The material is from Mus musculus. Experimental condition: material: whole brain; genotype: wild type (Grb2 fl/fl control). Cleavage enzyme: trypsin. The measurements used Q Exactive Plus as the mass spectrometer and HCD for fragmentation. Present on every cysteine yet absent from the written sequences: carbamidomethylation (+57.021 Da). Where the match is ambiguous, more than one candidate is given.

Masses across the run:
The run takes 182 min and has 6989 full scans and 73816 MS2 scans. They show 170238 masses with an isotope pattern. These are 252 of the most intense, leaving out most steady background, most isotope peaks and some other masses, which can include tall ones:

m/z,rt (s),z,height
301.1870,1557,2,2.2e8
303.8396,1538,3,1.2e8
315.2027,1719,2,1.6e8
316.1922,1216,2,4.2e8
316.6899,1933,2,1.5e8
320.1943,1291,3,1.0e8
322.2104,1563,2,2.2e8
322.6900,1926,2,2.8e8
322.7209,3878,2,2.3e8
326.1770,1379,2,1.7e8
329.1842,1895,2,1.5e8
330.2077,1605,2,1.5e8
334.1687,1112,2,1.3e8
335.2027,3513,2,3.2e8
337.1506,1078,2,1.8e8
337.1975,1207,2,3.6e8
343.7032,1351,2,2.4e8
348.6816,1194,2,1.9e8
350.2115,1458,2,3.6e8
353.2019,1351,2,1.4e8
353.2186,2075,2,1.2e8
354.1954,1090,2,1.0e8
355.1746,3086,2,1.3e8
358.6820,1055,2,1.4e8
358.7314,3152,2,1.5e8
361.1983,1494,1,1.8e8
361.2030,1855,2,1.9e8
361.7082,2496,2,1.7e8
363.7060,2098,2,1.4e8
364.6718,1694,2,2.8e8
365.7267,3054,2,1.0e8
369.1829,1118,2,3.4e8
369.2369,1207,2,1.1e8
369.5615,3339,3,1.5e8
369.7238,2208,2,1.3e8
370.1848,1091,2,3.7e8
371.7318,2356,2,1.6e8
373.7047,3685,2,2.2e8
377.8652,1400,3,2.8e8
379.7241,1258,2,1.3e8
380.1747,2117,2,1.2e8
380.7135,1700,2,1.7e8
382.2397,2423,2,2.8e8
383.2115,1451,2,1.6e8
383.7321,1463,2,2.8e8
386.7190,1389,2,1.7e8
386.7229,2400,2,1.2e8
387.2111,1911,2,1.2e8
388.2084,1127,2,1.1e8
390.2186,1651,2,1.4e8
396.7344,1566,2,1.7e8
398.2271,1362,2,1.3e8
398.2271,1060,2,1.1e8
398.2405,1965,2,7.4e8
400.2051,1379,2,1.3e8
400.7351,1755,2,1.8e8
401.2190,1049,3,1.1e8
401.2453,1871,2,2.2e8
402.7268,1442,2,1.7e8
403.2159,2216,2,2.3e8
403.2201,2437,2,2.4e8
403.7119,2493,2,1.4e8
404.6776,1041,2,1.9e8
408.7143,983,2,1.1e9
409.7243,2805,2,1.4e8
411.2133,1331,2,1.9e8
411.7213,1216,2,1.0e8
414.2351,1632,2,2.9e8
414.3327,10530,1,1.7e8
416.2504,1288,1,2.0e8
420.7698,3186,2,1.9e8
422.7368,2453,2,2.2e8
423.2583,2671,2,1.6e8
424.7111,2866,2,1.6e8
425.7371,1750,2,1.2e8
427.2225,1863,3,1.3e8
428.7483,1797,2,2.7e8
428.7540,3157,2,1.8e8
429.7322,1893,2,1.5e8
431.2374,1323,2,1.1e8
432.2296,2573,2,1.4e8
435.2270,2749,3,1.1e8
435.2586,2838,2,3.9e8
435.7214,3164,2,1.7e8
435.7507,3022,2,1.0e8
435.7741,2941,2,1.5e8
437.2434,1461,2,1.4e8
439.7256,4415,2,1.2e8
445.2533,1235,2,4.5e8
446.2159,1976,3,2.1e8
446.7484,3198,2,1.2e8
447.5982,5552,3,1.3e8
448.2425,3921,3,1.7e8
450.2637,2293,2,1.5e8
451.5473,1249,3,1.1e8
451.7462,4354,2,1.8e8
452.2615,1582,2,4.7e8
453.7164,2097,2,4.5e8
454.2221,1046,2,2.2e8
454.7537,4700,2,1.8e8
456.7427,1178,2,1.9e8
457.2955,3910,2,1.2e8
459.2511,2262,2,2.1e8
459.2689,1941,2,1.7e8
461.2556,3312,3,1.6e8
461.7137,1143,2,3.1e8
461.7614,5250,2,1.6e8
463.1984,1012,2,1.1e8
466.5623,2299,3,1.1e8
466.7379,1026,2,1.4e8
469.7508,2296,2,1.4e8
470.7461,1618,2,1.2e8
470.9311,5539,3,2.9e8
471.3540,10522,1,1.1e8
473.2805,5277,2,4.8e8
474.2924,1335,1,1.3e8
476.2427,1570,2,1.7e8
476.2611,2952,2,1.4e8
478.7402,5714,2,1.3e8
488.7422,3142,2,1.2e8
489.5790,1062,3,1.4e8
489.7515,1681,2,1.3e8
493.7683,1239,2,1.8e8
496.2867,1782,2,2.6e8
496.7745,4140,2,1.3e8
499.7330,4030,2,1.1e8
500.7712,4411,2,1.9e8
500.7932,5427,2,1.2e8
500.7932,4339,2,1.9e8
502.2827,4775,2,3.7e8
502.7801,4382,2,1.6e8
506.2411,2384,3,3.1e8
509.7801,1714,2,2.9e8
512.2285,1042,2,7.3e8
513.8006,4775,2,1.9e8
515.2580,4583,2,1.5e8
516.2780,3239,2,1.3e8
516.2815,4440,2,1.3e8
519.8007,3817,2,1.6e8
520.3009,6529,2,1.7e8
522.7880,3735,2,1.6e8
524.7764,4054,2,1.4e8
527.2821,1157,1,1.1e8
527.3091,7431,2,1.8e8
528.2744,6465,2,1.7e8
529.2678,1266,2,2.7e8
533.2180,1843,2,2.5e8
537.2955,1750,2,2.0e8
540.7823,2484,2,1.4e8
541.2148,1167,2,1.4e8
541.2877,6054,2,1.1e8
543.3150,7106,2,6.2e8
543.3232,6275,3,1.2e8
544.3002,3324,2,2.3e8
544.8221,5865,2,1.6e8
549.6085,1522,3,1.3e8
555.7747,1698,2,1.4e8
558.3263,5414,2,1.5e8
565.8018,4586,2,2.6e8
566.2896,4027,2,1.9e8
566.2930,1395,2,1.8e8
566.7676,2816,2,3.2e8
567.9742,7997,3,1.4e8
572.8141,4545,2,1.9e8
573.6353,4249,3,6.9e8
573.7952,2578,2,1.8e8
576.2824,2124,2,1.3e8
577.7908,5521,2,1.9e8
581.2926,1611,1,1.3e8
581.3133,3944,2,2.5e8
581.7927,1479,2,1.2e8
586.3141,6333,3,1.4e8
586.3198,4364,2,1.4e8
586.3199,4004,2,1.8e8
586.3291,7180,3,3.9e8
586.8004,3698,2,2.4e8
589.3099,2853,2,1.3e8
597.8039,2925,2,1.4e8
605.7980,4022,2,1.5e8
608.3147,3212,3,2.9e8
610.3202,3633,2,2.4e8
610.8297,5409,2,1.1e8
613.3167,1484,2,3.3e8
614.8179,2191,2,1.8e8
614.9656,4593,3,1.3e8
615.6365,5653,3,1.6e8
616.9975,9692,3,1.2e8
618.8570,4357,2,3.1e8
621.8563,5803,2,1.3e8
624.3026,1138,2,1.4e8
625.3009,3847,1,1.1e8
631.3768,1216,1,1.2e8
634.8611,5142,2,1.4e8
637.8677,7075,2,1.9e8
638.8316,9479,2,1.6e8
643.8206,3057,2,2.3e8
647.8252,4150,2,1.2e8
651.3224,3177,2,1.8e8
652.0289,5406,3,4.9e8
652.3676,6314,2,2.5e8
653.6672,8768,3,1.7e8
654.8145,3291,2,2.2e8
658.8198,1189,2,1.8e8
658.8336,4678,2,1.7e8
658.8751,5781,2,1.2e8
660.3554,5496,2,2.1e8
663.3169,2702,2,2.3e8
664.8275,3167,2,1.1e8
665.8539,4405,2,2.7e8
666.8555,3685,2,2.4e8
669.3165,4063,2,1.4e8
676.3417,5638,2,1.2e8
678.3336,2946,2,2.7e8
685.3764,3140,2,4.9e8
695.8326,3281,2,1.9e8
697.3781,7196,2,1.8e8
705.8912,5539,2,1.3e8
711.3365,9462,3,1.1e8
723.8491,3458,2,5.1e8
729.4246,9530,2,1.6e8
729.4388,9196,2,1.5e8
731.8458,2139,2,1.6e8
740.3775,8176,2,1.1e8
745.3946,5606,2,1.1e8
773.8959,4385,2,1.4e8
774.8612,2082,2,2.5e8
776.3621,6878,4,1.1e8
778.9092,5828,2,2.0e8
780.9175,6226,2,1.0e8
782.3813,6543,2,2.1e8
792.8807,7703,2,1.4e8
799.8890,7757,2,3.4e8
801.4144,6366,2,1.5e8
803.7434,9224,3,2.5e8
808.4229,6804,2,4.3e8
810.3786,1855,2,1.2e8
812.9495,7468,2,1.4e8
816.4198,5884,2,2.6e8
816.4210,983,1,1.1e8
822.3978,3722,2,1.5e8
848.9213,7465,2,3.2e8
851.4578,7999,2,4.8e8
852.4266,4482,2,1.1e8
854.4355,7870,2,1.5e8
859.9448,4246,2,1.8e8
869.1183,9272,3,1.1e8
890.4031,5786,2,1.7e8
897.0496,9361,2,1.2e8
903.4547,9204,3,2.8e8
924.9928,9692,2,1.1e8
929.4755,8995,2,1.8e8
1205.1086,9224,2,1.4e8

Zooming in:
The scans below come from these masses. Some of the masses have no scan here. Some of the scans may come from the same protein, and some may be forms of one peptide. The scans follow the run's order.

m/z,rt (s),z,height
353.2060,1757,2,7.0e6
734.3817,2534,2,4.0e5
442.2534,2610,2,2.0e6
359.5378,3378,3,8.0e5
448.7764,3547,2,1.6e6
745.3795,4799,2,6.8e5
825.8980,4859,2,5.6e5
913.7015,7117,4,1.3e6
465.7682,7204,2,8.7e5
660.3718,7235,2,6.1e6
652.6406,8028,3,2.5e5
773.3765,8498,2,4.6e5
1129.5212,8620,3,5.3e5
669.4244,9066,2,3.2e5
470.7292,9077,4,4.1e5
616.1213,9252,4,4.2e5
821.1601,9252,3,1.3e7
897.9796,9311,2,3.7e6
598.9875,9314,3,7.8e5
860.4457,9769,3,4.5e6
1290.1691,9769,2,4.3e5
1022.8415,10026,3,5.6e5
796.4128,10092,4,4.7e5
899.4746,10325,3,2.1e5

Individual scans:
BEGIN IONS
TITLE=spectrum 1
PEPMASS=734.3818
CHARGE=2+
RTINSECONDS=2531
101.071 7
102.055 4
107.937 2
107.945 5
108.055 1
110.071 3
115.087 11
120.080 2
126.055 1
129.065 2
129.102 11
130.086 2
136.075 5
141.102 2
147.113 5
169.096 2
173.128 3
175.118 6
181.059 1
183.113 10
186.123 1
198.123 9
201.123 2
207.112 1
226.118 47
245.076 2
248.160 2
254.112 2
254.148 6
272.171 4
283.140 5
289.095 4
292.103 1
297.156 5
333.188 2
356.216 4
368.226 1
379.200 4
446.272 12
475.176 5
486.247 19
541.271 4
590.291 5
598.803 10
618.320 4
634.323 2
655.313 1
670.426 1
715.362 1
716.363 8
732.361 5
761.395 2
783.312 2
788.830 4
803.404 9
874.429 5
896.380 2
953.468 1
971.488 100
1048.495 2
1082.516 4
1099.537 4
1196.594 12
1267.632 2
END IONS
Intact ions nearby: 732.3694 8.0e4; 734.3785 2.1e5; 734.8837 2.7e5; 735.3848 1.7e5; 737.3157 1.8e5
Peptide: VTAPQPAANGDLASR
Confidence: 0.99
Lower-ranked matches: none
Protein: Calcium-transporting ATPase type 2C member 1 (Atp2c1, Q80XR2)
Fragment matches:
- 971.488: y10
- 226.118: internal-PQ
- 486.247: y10++
- 1196.594: y12
- 446.272: y4
- 598.803: y12++
- 183.113: b2-H2O
- 803.404: y8
- 198.123: internal-PQ-CO
- 101.071: Q immonium
- 254.148: b3-H2O
- 175.118: y1
- 732.361: y7
- 874.429: y9
- 297.156: internal-APQ
- 590.291: y12-NH3++
- 1082.516: y11-NH3
- 541.271: y11-H2O++
- 618.320: y6
- 1099.537: y11
- 173.128: a2
- 169.096: internal-AP
- 141.102: internal-AP-CO
- 201.123: b2
- 1267.632: y13
- 333.188: y3
- 634.323: y13++
- 953.468: y10-H2O

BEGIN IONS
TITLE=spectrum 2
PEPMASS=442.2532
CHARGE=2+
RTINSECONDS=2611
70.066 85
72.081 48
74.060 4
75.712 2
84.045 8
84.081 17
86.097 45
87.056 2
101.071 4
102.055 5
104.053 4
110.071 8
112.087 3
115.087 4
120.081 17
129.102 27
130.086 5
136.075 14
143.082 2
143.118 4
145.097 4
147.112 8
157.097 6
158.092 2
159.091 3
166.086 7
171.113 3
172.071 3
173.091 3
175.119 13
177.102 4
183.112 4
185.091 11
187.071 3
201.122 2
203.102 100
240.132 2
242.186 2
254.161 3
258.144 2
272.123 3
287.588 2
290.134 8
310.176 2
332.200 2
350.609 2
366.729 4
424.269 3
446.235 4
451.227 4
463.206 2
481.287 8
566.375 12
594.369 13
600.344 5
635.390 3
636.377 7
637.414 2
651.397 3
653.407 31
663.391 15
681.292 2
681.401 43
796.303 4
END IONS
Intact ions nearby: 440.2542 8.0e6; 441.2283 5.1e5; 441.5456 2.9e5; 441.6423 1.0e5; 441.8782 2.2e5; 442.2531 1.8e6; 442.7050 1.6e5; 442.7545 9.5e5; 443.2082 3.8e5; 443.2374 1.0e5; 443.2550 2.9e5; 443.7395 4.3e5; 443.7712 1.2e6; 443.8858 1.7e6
Peptide: RPGIGLSPS
Confidence: 0.98
Lower-ranked matches: none
Protein: Auxilin (Dnajc6, Q80TZ3)
Fragment matches:
- 203.102: y2
- 70.066: P immonium
- 86.097: L/I immonium
- 681.401: b7
- 653.407: a7
- 663.391: b7-H2O
- 594.369: b6
- 566.375: a6
- 185.091: y2-H2O
- 290.134: y3
- 481.287: b5
- 143.118: internal-GI-CO
- 183.112: internal-LS-H2O
- 112.087: R-NH3 immonium
- 254.161: b2
- 272.123: y3-H2O
- 171.113: internal-GI
- 424.269: b4
- 258.144: internal-GLS
- 240.132: internal-GLS-H2O
- 332.200: b7-H2O++
- 201.122: internal-LS

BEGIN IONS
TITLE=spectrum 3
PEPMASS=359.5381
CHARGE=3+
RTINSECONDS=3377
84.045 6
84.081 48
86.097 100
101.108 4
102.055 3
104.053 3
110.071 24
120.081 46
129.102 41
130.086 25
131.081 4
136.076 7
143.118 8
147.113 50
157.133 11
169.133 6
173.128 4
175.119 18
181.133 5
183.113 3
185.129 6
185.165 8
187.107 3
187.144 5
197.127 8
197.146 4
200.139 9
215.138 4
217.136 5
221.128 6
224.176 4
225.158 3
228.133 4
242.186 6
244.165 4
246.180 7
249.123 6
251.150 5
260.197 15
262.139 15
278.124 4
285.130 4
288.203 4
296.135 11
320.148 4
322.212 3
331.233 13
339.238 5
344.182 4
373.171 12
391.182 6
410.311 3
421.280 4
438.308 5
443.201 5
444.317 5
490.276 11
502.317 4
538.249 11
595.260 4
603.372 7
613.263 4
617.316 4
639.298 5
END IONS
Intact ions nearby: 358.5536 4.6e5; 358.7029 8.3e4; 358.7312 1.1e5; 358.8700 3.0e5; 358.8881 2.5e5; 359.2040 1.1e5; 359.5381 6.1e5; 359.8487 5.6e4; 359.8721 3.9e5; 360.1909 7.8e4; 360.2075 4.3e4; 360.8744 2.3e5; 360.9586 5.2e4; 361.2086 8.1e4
Peptide: KLPVTFEDK
Confidence: 0.99
Lower-ranked matches: none
Protein: Intersectin-1 (Itsn1, Q9Z0R4) (or a close relative)
Fragment matches:
- 86.097: L/I immonium
- 147.113: y1
- 84.081: K-NH3 immonium
- 120.081: F immonium
- 129.102: y1-H2O
- 130.086: y1-NH3
- 262.139: y2
- 373.171: y3-H2O
- 538.249: y4
- 197.127: internal-PV
- 169.133: internal-PV-CO
- 249.123: internal-TF
- 221.128: internal-TF-CO
- 84.045: E-H2O immonium
- 391.182: y3
- 242.186: b2
- 339.238: b3
- 639.298: y5
- 438.308: b4
- 421.280: b4-NH3
- 224.176: b2-H2O
- 101.108: a1
- 322.212: b3-NH3
- 102.055: E immonium
- 225.158: b2-NH3
- 410.311: a4
Apparently also in the isolation window: SAHFSTLAIK (3+), giving y2 260.197, b3 296.135, y3 331.233, b4 443.201, y4 444.317

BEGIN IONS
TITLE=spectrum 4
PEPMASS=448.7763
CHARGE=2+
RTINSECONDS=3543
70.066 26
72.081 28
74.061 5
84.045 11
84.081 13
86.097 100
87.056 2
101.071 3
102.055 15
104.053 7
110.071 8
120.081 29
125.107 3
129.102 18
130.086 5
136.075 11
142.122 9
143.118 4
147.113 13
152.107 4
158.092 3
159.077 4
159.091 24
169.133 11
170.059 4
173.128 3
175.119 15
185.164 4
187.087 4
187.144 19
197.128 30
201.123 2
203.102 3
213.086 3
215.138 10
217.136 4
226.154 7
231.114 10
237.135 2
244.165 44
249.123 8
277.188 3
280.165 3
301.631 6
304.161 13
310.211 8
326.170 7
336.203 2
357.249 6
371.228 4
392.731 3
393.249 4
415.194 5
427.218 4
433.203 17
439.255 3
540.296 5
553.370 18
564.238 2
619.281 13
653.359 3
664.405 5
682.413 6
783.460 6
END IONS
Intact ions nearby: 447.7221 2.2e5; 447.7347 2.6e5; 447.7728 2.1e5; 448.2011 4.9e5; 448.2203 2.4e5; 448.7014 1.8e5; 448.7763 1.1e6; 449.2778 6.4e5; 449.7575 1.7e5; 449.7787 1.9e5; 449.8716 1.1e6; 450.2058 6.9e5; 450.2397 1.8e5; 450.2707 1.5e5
Peptide: LTEPVIPK
Confidence: 0.99
Lower-ranked matches: none
Protein: Lysosomal acid phosphatase (Acp2, P24638)
Fragment matches:
- 86.097: L/I immonium
- 244.165: y2
- 197.128: b2-H2O
- 72.081: V immonium
- 70.066: P immonium
- 187.144: a2
- 129.102: y1-H2O
- 553.370: y5
- 102.055: E immonium
- 147.113: y1
- 84.081: K-NH3 immonium
- 84.045: E-H2O immonium
- 215.138: b2
- 310.211: internal-PVI
- 326.170: b3-H2O
- 226.154: y2-H2O
- 783.460: y7
- 357.249: y3
- 682.413: y6
- 130.086: y1-NH3
- 664.405: y6-H2O
- 540.296: b5
- 74.061: T immonium
- 427.218: internal-TEPV
- 439.255: internal-EPVI
- 277.188: y5++

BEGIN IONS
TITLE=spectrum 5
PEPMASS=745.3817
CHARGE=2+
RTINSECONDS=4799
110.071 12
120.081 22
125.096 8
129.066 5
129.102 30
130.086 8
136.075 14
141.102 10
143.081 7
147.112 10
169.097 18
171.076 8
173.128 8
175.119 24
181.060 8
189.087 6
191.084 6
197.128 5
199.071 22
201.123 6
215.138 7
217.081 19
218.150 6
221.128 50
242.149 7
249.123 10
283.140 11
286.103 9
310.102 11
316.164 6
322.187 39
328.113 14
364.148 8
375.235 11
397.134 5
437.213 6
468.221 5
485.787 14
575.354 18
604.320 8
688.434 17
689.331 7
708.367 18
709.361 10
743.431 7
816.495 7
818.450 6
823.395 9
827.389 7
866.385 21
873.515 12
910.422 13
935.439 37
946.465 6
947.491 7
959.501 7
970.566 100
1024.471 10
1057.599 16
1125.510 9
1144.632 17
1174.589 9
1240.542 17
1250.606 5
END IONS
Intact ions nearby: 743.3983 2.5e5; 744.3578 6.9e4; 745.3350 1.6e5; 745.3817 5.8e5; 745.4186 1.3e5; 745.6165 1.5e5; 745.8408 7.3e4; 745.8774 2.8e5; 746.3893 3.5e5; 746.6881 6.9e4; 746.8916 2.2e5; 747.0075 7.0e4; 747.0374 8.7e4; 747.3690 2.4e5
Peptide: ESESSPGQLSISLR
Confidence: 0.99
Lower-ranked matches: none
Protein: Tyrosine-protein kinase ABL2 (Abl2, Q4JIM5)
Fragment matches:
- 970.566: y9
- 175.119: y1
- 199.071: b2-H2O
- 217.081: b2
- 575.354: y5
- 1144.632: y11
- 688.434: y6
- 1057.599: y10
- 485.787: y9++
- 328.113: b3-H2O
- 873.515: y8
- 283.140: internal-PGQ
- 375.235: y3
- 816.495: y7
- 189.087: a2

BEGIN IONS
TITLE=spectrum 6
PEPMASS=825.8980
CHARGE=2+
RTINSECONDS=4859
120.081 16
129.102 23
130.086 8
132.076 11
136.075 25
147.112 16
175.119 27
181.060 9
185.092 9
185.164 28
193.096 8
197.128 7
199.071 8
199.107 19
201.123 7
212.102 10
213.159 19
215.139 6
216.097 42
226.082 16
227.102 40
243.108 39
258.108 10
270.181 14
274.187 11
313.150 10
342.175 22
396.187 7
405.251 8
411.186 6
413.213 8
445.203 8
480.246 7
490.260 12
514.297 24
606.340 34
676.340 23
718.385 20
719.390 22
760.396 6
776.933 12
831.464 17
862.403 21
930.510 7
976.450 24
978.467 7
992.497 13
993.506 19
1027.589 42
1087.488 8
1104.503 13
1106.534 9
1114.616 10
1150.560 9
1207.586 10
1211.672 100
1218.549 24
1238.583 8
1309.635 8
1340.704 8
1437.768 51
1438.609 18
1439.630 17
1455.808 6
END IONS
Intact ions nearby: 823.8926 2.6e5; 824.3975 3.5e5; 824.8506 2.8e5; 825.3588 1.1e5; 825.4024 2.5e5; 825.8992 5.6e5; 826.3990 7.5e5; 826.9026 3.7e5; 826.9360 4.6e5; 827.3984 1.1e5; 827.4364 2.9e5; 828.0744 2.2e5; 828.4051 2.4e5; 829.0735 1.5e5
Peptide: VLGYNQNGEWSEVR
Confidence: 0.99
Lower-ranked matches: none
Protein: Tyrosine-protein kinase ABL2 (Abl2, Q4JIM5)
Fragment matches:
- 185.164: a2
- 175.119: y1
- 136.075: Y immonium
- 976.450: y8
- 1218.549: y10
- 676.340: y5
- 862.403: y7
- 213.159: b2
- 270.181: b3
- 1104.503: y9
- 490.260: y4
- 274.187: y2
- 1087.488: y9-NH3

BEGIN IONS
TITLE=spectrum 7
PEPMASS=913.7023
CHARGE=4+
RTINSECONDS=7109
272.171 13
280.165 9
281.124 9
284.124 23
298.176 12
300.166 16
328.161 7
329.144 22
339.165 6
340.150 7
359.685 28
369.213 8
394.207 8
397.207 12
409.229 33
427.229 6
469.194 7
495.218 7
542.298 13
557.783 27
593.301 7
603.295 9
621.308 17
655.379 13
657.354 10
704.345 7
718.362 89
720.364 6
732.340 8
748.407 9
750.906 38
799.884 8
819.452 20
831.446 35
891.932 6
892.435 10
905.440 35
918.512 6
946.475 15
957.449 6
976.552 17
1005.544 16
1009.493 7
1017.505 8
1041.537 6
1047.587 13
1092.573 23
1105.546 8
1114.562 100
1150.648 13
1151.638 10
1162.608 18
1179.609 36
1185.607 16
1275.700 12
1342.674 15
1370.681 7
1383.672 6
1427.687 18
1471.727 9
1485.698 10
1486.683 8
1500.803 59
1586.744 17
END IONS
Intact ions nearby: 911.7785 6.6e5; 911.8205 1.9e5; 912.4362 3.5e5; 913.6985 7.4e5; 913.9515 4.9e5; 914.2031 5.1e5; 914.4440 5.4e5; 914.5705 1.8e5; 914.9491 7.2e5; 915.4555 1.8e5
Peptide: DVNPSILFSSQQEHQDTLALGGQAPADLPPDHPR via the M+1 peak
Confidence: 0.85
Lower-ranked matches: none
Protein: Auxilin (Dnajc6, Q80TZ3)
Fragment matches:
- 1114.562: y10
- 718.362: y6
- 831.446: y7
- 409.229: y3
- 359.685: y6++
- 557.783: y10++
- 284.124: internal-PAD
- 329.144: b3
- 1427.687: y14
- 621.308: y5
- 1185.607: y11
- 946.475: y8
- 272.171: y2
- 397.207: internal-PADL
- 298.176: internal-PSI
- 280.165: internal-PSI-H2O
- 603.295: y5-H2O
- 1017.505: y9
- 495.218: b5-H2O
- 593.301: y11++
- 1370.681: y13

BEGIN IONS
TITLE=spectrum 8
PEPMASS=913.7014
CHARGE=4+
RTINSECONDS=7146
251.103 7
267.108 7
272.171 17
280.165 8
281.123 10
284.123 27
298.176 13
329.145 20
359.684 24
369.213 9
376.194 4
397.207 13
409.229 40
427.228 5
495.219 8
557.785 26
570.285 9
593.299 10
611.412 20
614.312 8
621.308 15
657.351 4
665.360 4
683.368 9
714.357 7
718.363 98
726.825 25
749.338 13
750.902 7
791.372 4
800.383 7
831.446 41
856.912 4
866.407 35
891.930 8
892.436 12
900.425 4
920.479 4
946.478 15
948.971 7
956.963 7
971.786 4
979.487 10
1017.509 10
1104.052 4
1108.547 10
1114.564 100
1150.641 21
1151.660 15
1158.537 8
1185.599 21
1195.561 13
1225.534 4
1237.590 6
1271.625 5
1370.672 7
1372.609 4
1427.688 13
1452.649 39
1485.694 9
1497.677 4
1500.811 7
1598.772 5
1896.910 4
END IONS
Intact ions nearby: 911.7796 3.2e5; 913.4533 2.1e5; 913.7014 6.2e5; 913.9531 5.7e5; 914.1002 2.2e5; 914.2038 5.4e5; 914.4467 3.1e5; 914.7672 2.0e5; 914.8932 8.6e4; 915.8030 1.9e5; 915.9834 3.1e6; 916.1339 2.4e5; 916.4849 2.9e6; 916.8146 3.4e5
Peptide: DVNPSILFSSQQEHQDTLALGGQAPADLPPDHPR via the M+1 peak
Confidence: 0.85
Lower-ranked matches: none
Protein: Auxilin (Dnajc6, Q80TZ3)
Fragment matches:
- 1114.564: y10
- 718.363: y6
- 831.446: y7
- 409.229: y3
- 284.123: internal-PAD
- 557.785: y10++
- 359.684: y6++
- 1185.599: y11
- 329.145: b3
- 272.171: y2
- 946.478: y8
- 621.308: y5
- 397.207: internal-PADL
- 1427.688: y14
- 298.176: internal-PSI
- 1017.509: y9
- 593.299: y11++
- 495.219: b5-H2O
- 280.165: internal-PSI-H2O
- 1370.672: y13
- 714.357: y14++
- 267.108: internal-EH

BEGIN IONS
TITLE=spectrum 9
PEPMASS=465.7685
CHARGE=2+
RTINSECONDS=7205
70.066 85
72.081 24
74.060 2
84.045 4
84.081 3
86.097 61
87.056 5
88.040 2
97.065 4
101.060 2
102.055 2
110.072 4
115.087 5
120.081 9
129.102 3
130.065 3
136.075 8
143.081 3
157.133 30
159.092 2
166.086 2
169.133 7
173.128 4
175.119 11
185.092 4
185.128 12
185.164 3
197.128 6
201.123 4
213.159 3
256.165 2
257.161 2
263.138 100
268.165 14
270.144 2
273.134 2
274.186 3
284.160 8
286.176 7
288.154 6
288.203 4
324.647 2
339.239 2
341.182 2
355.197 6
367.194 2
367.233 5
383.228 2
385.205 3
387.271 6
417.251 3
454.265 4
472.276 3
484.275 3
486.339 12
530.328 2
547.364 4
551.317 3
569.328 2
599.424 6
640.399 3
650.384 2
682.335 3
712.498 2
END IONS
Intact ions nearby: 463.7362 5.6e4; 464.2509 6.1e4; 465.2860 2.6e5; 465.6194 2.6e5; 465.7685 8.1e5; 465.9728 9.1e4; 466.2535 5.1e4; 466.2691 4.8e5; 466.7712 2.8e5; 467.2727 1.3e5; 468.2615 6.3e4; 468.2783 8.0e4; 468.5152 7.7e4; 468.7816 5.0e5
Peptide: AITVSPVPF
Confidence: 0.99
Lower-ranked matches: none
Protein: Auxilin (Dnajc6, Q80TZ3)
Fragment matches:
- 263.138: y2
- 70.066: P immonium
- 86.097: L/I immonium
- 157.133: a2
- 72.081: V immonium
- 268.165: b3-H2O
- 185.128: b2
- 120.081: F immonium
- 284.160: internal-VSP
- 286.176: b3
- 169.133: internal-PV-CO
- 197.128: internal-PV
- 288.154: internal-TVS
- 367.233: b4-H2O
- 173.128: internal-TV-CO
- 185.092: internal-SP
- 201.123: internal-TV
- 454.265: b5-H2O
- 385.205: internal-TVSP
- 472.276: b5
- 551.317: b6-H2O
- 166.086: y1
- 74.060: T immonium
- 569.328: b6
- 650.384: b7-H2O
- 270.144: internal-TVS-H2O
- 383.228: internal-VSPV

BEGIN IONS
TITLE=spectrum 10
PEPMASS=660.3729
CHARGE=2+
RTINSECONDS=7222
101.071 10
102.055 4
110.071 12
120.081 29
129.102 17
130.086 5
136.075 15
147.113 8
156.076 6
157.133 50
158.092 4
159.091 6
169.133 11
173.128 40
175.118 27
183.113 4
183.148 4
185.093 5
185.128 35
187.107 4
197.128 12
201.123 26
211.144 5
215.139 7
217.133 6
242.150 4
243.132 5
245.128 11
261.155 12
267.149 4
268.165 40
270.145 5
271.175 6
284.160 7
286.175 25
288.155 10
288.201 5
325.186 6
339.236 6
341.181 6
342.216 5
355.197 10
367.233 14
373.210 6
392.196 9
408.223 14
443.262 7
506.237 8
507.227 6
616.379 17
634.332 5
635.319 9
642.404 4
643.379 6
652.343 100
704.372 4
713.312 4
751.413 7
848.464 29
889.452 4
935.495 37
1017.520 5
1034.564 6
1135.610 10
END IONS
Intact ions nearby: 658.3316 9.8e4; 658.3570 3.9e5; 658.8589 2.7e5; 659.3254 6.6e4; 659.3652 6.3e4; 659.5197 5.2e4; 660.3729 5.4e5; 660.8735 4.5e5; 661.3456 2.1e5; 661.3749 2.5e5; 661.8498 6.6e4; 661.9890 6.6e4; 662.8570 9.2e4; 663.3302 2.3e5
Compared with scan 9, this peptide measures about 389.21 Da heavier. The peaks in common include that scan's b2 and b3. Moved by the same mass: that scan's y2 to 652.343 (y5 here).
Peptide: AITVSPVPFFNK
Confidence: 0.99
Lower-ranked matches: none
Protein: Auxilin (Dnajc6, Q80TZ3)
Fragment matches:
- 652.343: y5
- 157.133: a2
- 173.128: internal-TV-CO
- 268.165: b3-H2O
- 935.495: y8
- 185.128: b2
- 848.464: y7
- 120.081: F immonium
- 201.123: internal-TV
- 286.175: b3
- 129.102: y1-H2O
- 408.223: y3
- 367.233: b4-H2O
- 261.155: y2
- 197.128: internal-PV
- 169.133: internal-PV-CO
- 245.128: internal-PF
- 288.155: internal-TVS
- 1135.610: y10
- 392.196: internal-PFF
- 635.319: y5-NH3
- 147.113: y1
- 506.237: internal-PFFN
- 215.139: internal-IT
- 751.413: y6
- 284.160: internal-VSP
- 1034.564: y9
- 217.133: internal-PF-CO
- 130.086: y1-NH3
- 185.093: internal-SP
- 270.145: internal-TVS-H2O
- 183.113: internal-TV-H2O
- 187.107: internal-VS

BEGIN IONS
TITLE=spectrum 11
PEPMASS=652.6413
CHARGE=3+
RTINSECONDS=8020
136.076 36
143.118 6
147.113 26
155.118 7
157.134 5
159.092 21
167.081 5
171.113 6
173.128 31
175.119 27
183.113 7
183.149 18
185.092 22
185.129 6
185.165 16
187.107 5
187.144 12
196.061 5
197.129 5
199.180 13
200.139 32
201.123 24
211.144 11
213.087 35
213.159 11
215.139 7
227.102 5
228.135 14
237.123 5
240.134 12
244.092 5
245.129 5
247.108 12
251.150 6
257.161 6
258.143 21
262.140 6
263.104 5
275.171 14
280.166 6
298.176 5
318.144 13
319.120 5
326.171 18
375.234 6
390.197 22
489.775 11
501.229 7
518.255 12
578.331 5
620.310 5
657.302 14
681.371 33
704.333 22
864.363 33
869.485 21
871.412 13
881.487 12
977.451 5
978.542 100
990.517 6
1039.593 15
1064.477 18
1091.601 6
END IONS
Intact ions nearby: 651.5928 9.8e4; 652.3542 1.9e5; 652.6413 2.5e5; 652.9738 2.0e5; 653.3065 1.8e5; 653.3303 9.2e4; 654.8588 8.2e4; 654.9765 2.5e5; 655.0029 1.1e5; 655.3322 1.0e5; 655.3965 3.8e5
Peptide: NLGQGGFFASLCWQDQK
Confidence: 0.99
Lower-ranked matches: none
Protein: Auxilin (Dnajc6, Q80TZ3)
Fragment matches:
- 864.363: y6
- 200.139: a2
- 147.113: y1
- 704.333: y5
- 390.197: y3
- 159.092: W immonium
- 258.143: y2-NH3
- 1064.477: y8
- 228.135: b2
- 275.171: y2
- 657.302: b7-NH3
- 518.255: y4
- 501.229: y4-NH3
- 257.161: a3
- 977.451: y7

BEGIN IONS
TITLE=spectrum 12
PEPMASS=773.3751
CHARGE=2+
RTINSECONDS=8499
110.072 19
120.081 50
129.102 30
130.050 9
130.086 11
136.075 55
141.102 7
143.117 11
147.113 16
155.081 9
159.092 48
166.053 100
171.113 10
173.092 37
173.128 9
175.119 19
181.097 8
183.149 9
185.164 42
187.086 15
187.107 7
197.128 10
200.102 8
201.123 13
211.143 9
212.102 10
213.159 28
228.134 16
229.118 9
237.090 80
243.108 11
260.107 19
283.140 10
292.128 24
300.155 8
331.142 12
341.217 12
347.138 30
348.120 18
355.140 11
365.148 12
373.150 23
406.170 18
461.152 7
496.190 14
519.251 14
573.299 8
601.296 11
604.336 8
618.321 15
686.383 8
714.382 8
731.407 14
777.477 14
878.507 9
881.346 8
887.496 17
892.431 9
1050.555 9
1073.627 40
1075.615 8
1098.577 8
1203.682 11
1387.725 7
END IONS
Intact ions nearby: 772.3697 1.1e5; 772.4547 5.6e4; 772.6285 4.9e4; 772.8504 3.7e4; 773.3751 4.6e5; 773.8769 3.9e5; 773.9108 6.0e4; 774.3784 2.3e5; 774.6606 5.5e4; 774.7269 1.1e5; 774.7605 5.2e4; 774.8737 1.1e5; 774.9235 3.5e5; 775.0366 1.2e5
Peptide: LVYQNIFTAMQAM[+15.9949]
Confidence: 0.99
Lower-ranked matches: none
Protein: Guanine nucleotide-binding protein subunit alpha-11 (Gna11, P21278) (or a close relative)
Fragment matches:
- 166.053: y1
- 237.090: y2
- 136.075: Y immonium
- 120.081: F immonium
- 185.164: a2
- 173.092: y2-CH4SO
- 347.138: y3-H2O
- 213.159: b2
- 348.120: y3-NH3
- 406.170: internal-YQN
- 618.321: b5
- 519.251: internal-YQNI
- 496.190: y4
- 731.407: b6
- 365.148: y3
- 331.142: internal-AMQ
- 601.296: b5-NH3
- 1050.555: b9
- 714.382: b6-NH3

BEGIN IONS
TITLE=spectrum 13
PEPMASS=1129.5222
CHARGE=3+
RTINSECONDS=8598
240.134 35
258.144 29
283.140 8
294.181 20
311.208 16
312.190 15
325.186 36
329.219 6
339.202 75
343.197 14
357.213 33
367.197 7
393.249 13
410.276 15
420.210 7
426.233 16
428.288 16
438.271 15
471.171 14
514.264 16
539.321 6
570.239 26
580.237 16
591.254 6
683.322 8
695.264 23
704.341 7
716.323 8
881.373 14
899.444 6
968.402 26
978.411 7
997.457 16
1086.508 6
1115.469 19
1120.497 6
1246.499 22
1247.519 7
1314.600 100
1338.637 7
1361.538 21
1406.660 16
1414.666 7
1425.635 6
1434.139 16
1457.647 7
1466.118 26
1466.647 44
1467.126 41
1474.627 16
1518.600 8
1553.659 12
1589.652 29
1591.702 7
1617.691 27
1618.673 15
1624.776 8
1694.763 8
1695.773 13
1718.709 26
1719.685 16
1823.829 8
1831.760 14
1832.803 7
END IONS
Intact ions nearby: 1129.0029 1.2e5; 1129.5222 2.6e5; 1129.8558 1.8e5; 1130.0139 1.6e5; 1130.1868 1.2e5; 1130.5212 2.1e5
Peptide: GLSVVPDEEVIDM[+15.9949]YEGSHVPLEQMSDFYGK
Confidence: 0.90
Lower-ranked matches: none
Protein: 5'-nucleotidase domain-containing protein 3 (Nt5dc3, Q3UHB1)
Fragment matches:
- 1314.600: y11
- 339.202: b4-H2O
- 240.134: b3-H2O
- 357.213: b4
- 258.144: b3
- 570.239: internal-PDEEV
- 514.264: y4
- 438.271: b5-H2O
- 471.171: internal-PDEE
- 716.323: y6
- 683.322: internal-PDEEVI
- 1823.829: y16
- 367.197: y3
- 329.219: a4

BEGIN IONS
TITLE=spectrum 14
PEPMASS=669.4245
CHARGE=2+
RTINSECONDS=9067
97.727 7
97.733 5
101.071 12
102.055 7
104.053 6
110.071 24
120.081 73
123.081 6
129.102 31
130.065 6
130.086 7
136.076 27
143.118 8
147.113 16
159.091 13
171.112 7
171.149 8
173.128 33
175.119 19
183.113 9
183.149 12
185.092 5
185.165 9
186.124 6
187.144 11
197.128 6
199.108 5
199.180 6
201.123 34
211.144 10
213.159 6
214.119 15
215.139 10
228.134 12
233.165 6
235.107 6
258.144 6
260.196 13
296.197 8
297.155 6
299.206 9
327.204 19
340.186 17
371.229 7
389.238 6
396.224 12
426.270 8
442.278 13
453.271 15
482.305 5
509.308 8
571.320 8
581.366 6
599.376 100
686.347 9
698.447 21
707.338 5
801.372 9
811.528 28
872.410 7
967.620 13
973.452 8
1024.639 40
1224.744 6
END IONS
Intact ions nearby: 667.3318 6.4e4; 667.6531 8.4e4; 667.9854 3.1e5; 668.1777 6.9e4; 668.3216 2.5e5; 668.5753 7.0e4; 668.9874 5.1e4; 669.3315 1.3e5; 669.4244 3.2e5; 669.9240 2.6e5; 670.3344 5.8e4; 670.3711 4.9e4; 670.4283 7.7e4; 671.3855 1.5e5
Peptide: ISIGGVLVPLELK
Confidence: 0.99
Lower-ranked matches: none
Protein: CB1 cannabinoid receptor-interacting protein 1 (Cnrip1, Q5M8N0)
Fragment matches:
- 599.376: y5
- 1024.639: y10
- 201.123: b2
- 173.128: a2
- 129.102: y1-H2O
- 811.528: y7
- 698.447: y6
- 327.204: internal-IGGV
- 340.186: internal-PLE
- 147.113: y1
- 214.119: internal-GGV
- 453.271: internal-PLEL
- 260.196: y2
- 967.620: y9
- 228.134: internal-IGG
- 183.113: b2-H2O
- 296.197: b3-H2O
- 509.308: b6-H2O
- 130.086: y1-NH3
- 371.229: b4
- 102.055: E immonium
- 258.144: internal-SIG
- 389.238: y3
- 581.366: y5-H2O
- 1224.744: y12

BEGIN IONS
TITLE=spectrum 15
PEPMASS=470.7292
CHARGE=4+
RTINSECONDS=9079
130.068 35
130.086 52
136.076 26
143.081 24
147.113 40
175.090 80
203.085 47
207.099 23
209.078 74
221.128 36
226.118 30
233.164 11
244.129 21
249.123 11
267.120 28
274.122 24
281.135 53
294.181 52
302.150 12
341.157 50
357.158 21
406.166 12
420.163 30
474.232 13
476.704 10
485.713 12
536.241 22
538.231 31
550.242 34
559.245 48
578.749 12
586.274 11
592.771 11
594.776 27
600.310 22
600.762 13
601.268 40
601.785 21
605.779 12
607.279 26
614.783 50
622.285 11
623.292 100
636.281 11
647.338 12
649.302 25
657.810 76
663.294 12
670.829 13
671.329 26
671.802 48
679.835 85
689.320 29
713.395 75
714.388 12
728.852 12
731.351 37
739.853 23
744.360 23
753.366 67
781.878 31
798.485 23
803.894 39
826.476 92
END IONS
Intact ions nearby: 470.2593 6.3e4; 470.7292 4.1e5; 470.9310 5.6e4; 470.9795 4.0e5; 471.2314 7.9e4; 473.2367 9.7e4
Peptide: MAATFIGNSTAIQELFK + a calcium ion in place of two protons (+37.947 Da) (site open)
Confidence: 0.90
Lower-ranked matches: none
Protein: Tubulin beta-4A chain (Tubb4a, Q9D6F9)
Fragment matches:
- 623.292: y11++
- 679.835: y12++
- 175.090: a2
- 753.366: y13++
- 130.086: y1-NH3
- 294.181: y2
- 614.783: y11-NH3++
- 203.085: b2
- 147.113: y1
- 803.894: y14++
- 226.118: internal-AAT-H2O
- 594.776: y10++
- 274.122: b3
- 744.360: y13-H2O++
- 244.129: internal-AAT
- 357.158: b4-H2O
- 670.829: y12-H2O++
- 586.274: y10-NH3++

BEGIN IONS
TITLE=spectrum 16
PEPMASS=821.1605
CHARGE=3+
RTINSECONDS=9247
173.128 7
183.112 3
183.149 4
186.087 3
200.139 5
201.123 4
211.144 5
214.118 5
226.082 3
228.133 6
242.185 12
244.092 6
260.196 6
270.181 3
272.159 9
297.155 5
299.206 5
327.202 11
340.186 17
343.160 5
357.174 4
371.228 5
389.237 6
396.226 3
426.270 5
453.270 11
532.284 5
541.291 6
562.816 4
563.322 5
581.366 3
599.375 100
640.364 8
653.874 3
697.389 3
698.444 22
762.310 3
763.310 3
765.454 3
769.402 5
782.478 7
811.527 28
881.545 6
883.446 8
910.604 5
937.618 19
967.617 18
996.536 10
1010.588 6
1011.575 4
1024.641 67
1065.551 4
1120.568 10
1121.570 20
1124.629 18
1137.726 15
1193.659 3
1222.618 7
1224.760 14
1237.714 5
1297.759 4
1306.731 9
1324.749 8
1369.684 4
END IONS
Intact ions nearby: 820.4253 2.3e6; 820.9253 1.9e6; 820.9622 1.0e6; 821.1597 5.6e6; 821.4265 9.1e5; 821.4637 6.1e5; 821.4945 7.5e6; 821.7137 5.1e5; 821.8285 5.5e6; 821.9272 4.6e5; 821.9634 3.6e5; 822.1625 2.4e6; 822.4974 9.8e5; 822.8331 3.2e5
Relative to scan 14, the neutral mass is about 1123.63 Da heavier. Recurring here: scan 14's y2, y3, y5, y6, y7, y9, y10 and y12. Shifted by that mass: scan 14's b2 to 1324.749 (b12 here).
Peptide: IKPTTLQVENISIGGVLVPLELK
Confidence: 0.99
Lower-ranked matches: none
Protein: CB1 cannabinoid receptor-interacting protein 1 (Cnrip1, Q5M8N0)
Fragment matches:
- 599.375: y5
- 1024.641: y10
- 811.527: y7
- 698.444: y6
- 967.617: y9
- 1124.629: b10
- 340.186: internal-PLE
- 1137.726: y11
- 1224.760: y12
- 242.185: b2
- 453.270: internal-PLEL
- 327.202: internal-KPT
- 1306.731: b12-H2O
- 640.364: internal-PTTLQV
- 1324.749: b12
- 173.128: internal-IS-CO
- 782.478: b7
- 260.196: y2
- 881.545: b8
- 1010.588: b9
- 389.237: y3
- 244.092: internal-EN
- 228.133: internal-QV
- 371.228: y3-H2O
- 343.160: internal-VEN
- 200.139: internal-QV-CO
- 214.118: internal-GGV
- 211.144: internal-PL
- 1237.714: b11
- 910.604: y8
- 563.322: b10++ 13C
- 201.123: internal-IS
- 357.174: internal-QVE
- 562.816: b10++
- 183.149: internal-PL-CO
- 270.181: internal-GVL
- 765.454: b7-NH3
- 653.874: b12-H2O++
- 226.082: internal-EN-H2O
- 183.112: internal-IS-H2O
- 581.366: y5-H2O

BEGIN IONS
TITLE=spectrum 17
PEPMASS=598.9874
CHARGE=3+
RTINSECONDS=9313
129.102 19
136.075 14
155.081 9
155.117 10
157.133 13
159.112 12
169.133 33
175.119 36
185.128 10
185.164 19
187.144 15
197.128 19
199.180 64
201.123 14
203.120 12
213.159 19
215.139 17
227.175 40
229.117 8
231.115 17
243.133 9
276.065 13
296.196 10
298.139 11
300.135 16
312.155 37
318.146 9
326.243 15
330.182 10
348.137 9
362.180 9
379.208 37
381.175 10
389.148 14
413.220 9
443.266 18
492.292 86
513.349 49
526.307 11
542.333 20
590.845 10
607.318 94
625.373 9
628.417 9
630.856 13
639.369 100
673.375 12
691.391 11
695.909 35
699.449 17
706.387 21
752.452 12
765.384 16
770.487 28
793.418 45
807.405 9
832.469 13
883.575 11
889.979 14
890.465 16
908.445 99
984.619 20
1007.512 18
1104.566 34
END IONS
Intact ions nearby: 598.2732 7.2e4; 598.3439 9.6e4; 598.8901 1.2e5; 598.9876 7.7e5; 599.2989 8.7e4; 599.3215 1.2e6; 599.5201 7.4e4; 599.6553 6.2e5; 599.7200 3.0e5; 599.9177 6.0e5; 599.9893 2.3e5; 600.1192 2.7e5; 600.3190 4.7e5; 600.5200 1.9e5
Peptide: IIVMSFPVDSVDIGFR
Confidence: 0.99
Lower-ranked matches: none
Protein: Auxilin (Dnajc6, Q80TZ3)
Fragment matches:
- 908.445: y8
- 607.318: y5
- 492.292: y4
- 199.180: a2
- 793.418: y7
- 227.175: b2
- 379.208: y3
- 312.155: internal-PVD
- 175.119: y1
- 1104.566: y10
- 169.133: internal-PV-CO
- 706.387: y6
- 185.164: internal-IV-CO
- 197.128: internal-PV
- 213.159: internal-IV
- 1007.512: y9
- 231.115: internal-VM
- 300.135: internal-VMS-H2O
- 326.243: b3
- 201.123: internal-DI-CO
- 673.375: b6-H2O
- 203.120: internal-VM-CO
- 526.307: b5-H2O
- 362.180: y3-NH3
- 318.146: internal-VMS
- 229.117: internal-DI

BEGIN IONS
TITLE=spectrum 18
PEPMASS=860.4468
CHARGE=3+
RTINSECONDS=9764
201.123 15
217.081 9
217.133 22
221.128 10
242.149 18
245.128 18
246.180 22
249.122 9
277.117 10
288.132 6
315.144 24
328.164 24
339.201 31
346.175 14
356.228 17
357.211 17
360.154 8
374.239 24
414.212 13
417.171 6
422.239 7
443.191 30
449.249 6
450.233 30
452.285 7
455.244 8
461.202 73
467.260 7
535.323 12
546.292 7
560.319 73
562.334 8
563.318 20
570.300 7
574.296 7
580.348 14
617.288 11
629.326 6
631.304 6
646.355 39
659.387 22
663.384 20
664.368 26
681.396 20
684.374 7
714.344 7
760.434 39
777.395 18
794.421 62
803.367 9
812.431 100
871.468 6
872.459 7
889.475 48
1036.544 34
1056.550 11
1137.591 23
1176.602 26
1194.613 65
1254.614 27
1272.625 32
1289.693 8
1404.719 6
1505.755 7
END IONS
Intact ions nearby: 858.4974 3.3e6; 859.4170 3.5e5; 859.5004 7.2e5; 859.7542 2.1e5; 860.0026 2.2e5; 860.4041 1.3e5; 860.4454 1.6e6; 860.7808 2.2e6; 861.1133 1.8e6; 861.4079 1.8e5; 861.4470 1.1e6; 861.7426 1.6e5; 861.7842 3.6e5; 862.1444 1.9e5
Peptide: QPIQITMPFTDIGTFETVWQVK
Confidence: 0.99
Lower-ranked matches: none
Protein: CB1 cannabinoid receptor-interacting protein 1 (Cnrip1, Q5M8N0)
Fragment matches:
- 812.431: b7
- 560.319: y4
- 461.202: internal-PFTD
- 1194.613: y10
- 794.421: b7-H2O
- 889.475: y7
- 760.434: y6
- 1036.544: y8
- 1272.625: b11
- 339.201: b3
- 450.233: b4-NH3
- 1254.614: b11-H2O
- 664.368: b6-NH3
- 1176.602: y10-H2O
- 315.144: internal-WQ
- 328.164: internal-PFT-H2O
- 374.239: y3
- 1137.591: y9
- 217.133: internal-PF-CO
- 246.180: y2
- 659.387: y5
- 563.318: b5-NH3
- 681.396: b6
- 663.384: b6-H2O
- 242.149: internal-IQ
- 245.128: internal-PF
- 356.228: y3-H2O
- 357.211: y3-NH3
- 201.123: internal-TV
- 346.175: internal-PFT
- 580.348: b5
- 414.212: internal-VWQ
- 1056.550: b9
- 221.128: internal-FT-CO
- 277.117: internal-FE
- 217.081: internal-TD
- 249.122: internal-FT
- 562.334: b5-H2O
- 1289.693: y11-H2O
- 467.260: b4
- 684.374: internal-PIQITM
- 452.285: internal-PIQI
- 1505.755: y13-H2O
- 631.304: internal-PFTDIG
- 1404.719: y12-H2O
- 871.468: y7-H2O
- 449.249: b4-H2O

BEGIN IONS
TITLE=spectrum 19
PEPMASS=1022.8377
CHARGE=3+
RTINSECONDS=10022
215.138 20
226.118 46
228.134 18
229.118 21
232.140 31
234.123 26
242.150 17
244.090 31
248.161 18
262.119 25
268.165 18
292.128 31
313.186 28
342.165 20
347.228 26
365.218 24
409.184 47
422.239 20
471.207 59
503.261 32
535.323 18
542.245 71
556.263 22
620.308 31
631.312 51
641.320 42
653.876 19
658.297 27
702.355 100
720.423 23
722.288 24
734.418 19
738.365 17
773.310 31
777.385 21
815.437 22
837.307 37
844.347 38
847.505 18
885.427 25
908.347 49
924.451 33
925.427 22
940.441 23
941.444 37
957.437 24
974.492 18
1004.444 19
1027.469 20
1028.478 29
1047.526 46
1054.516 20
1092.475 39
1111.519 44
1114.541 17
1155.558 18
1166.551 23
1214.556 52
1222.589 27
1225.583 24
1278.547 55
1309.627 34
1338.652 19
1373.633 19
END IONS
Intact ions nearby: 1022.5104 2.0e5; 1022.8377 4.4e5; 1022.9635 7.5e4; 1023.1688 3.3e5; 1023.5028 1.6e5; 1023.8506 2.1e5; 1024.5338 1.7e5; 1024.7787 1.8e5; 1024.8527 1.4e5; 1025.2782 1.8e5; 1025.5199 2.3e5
Peptide: NFFFQSGLPQPVLAQIWALADM[+15.9949]NNDGR via the M+1 peak
Confidence: 0.90
Lower-ranked matches: none
Protein: Intersectin-1 (Itsn1, Q9Z0R4)
Fragment matches:
- 1278.547: y11
- 1214.556: y11-CH4SO
- 908.347: y8
- 409.184: b3
- 1092.475: y10
- 844.347: y8-CH4SO
- 941.444: b8
- 837.307: y7
- 232.140: y2
- 773.310: y7-CH4SO
- 313.186: internal-LAQ
- 234.123: a2
- 262.119: b2
- 957.437: y9-CH4SO
- 722.288: y6
- 1166.551: b10
- 556.263: b4
- 422.239: internal-PQPV
- 1054.516: y19-NH3++
- 1373.633: y12-H2O
- 268.165: internal-GLP
- 535.323: internal-PQPVL

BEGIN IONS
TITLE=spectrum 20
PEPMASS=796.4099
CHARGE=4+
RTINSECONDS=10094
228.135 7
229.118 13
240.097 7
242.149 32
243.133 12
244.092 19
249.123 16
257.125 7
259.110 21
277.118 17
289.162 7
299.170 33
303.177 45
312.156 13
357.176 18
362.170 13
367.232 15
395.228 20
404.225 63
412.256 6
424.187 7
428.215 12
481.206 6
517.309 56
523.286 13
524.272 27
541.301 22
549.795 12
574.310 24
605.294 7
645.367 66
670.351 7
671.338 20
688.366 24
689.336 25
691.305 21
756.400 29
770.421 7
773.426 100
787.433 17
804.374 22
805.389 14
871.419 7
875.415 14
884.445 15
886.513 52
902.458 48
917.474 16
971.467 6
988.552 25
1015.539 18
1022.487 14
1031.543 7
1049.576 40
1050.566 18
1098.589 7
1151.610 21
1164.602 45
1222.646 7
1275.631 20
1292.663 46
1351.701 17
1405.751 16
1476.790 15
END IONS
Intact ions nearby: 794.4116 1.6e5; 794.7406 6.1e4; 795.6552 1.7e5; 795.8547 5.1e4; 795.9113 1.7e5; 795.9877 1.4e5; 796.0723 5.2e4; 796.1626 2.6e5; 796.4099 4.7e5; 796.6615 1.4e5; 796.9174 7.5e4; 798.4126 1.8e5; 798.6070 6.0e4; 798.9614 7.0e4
Peptide: QGLLEFVDITATNNTSAIQDYLQQLTGAR via the M+2 peak
Confidence: 0.75
Lower-ranked matches: QGLLEFVDITATN[+0.9840]NTSAIQDYLQQLTGAR via the M+1 peak (0.10); QGLLEFVDITATNN[+0.9840]TSAIQDYLQQLTGAR via the M+1 peak (0.10)
Protein: Glutaredoxin-1 (Glrx, Q9QUH0)
Fragment matches for the first candidate:
- 773.426: y7
- 645.367: y6
- 404.225: y4
- 517.309: y5
- 886.513: y8
- 902.458: b8
- 1292.663: y11
- 303.177: y3
- 1164.602: y10
- 1049.576: y9
- 299.170: b3
- 242.149: internal-IQ
- 756.400: y7-NH3
- 524.272: b5-NH3
- 688.366: b6
- 541.301: b5
- 259.110: internal-EF-H2O
- 1275.631: y11-NH3
- 395.228: b4-NH3
- 671.338: b6-NH3
- 244.092: internal-QD
- 1015.539: b9
- 357.176: internal-IQD
- 787.433: b7
- 277.118: internal-EF
- 1405.751: y12
- 249.123: internal-EF-CO
- 884.445: b8-H2O
- 1476.790: y13
- 523.286: b5-H2O
- 229.118: internal-DI
- 362.170: internal-FVD
- 428.215: internal-AIQD
- 243.133: internal-LE
- 257.125: internal-QQ
- 1098.589: b10-H2O
- 670.351: b6-H2O
- 770.421: b7-NH3
- 412.256: b4

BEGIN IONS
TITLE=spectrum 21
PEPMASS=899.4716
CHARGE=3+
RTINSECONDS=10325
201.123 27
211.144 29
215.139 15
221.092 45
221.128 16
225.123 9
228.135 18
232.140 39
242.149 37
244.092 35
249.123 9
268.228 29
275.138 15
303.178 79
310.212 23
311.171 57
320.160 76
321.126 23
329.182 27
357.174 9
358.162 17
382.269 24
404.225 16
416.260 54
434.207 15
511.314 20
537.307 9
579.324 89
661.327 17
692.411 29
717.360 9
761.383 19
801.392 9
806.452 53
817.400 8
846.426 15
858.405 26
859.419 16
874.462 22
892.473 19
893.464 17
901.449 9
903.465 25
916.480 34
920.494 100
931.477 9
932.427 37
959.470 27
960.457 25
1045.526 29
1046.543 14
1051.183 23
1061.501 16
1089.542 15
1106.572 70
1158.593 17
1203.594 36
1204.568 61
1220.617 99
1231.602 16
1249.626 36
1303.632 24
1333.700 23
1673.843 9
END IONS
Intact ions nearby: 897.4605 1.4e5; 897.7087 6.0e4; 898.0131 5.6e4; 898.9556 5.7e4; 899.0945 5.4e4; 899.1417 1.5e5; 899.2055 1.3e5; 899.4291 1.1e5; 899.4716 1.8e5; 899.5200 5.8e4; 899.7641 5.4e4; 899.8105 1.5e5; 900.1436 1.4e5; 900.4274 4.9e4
Peptide: unassigned

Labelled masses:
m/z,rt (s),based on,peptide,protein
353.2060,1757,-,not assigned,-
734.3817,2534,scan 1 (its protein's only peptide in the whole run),VTAPQPAANGDLASR,Atp2c1 (rests on one peptide)
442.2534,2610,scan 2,RPGIGLSPS,Dnajc6
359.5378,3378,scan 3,KLPVTFEDK,Itsn1 (or a close relative)
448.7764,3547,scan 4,LTEPVIPK,Acp2
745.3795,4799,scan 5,ESESSPGQLSISLR,Abl2
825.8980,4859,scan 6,VLGYNQNGEWSEVR,Abl2
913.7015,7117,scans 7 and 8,DVNPSILFSSQQEHQDTLALGGQAPADLPPDHPR via the M+1 peak,Dnajc6
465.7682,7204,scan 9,AITVSPVPF,Dnajc6
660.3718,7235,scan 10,AITVSPVPFFNK,Dnajc6
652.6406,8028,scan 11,NLGQGGFFASLCWQDQK,Dnajc6
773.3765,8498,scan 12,LVYQNIFTAMQAM[+15.9949],Gna11 (or a close relative)
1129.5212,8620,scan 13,GLSVVPDEEVIDM[+15.9949]YEGSHVPLEQMSDFYGK,Nt5dc3
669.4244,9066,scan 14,ISIGGVLVPLELK,Cnrip1
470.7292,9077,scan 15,MAATFIGNSTAIQELFK with a calcium ion in place of two protons (+37.947 Da); the site is not settled,Tubb4a
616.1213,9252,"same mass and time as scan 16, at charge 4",IKPTTLQVENISIGGVLVPLELK,Cnrip1
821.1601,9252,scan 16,IKPTTLQVENISIGGVLVPLELK,Cnrip1
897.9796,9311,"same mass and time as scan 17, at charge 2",IIVMSFPVDSVDIGFR,Dnajc6
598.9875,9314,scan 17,IIVMSFPVDSVDIGFR,Dnajc6
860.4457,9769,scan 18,QPIQITMPFTDIGTFETVWQVK,Cnrip1
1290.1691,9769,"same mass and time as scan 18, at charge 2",QPIQITMPFTDIGTFETVWQVK,Cnrip1
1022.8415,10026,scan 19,NFFFQSGLPQPVLAQIWALADM[+15.9949]NNDGR via the M+1 peak,Itsn1
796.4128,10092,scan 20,QGLLEFVDITATNNTSAIQDYLQQLTGAR via the M+2 peak (uncertain),Glrx
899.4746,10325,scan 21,not assigned,-

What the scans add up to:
- Scans 2, 7, 8, 9, 10, 11 and 17: 6 peptides of Auxilin (Dnajc6, Q80TZ3). These scans cover residues 98-113, 224-232, 260-271 and 410-460 of its 938 residues.
- Scans 3 and 19: 2 peptides of Intersectin-1 (Itsn1, Q9Z0R4). These scans cover residues 46-72 and 344-352 of its 1714 residues. 1 of the peptides could also come from a close relative.
- Scans 5 and 6: 2 peptides of Tyrosine-protein kinase ABL2 (Abl2, Q4JIM5). These scans cover residues 136-149 and 199-212 of its 1182 residues.
- Scans 14, 16 and 18: 3 peptides of CB1 cannabinoid receptor-interacting protein 1 (Cnrip1, Q5M8N0). These scans cover residues 52-74 and 103-124 of its 164 residues.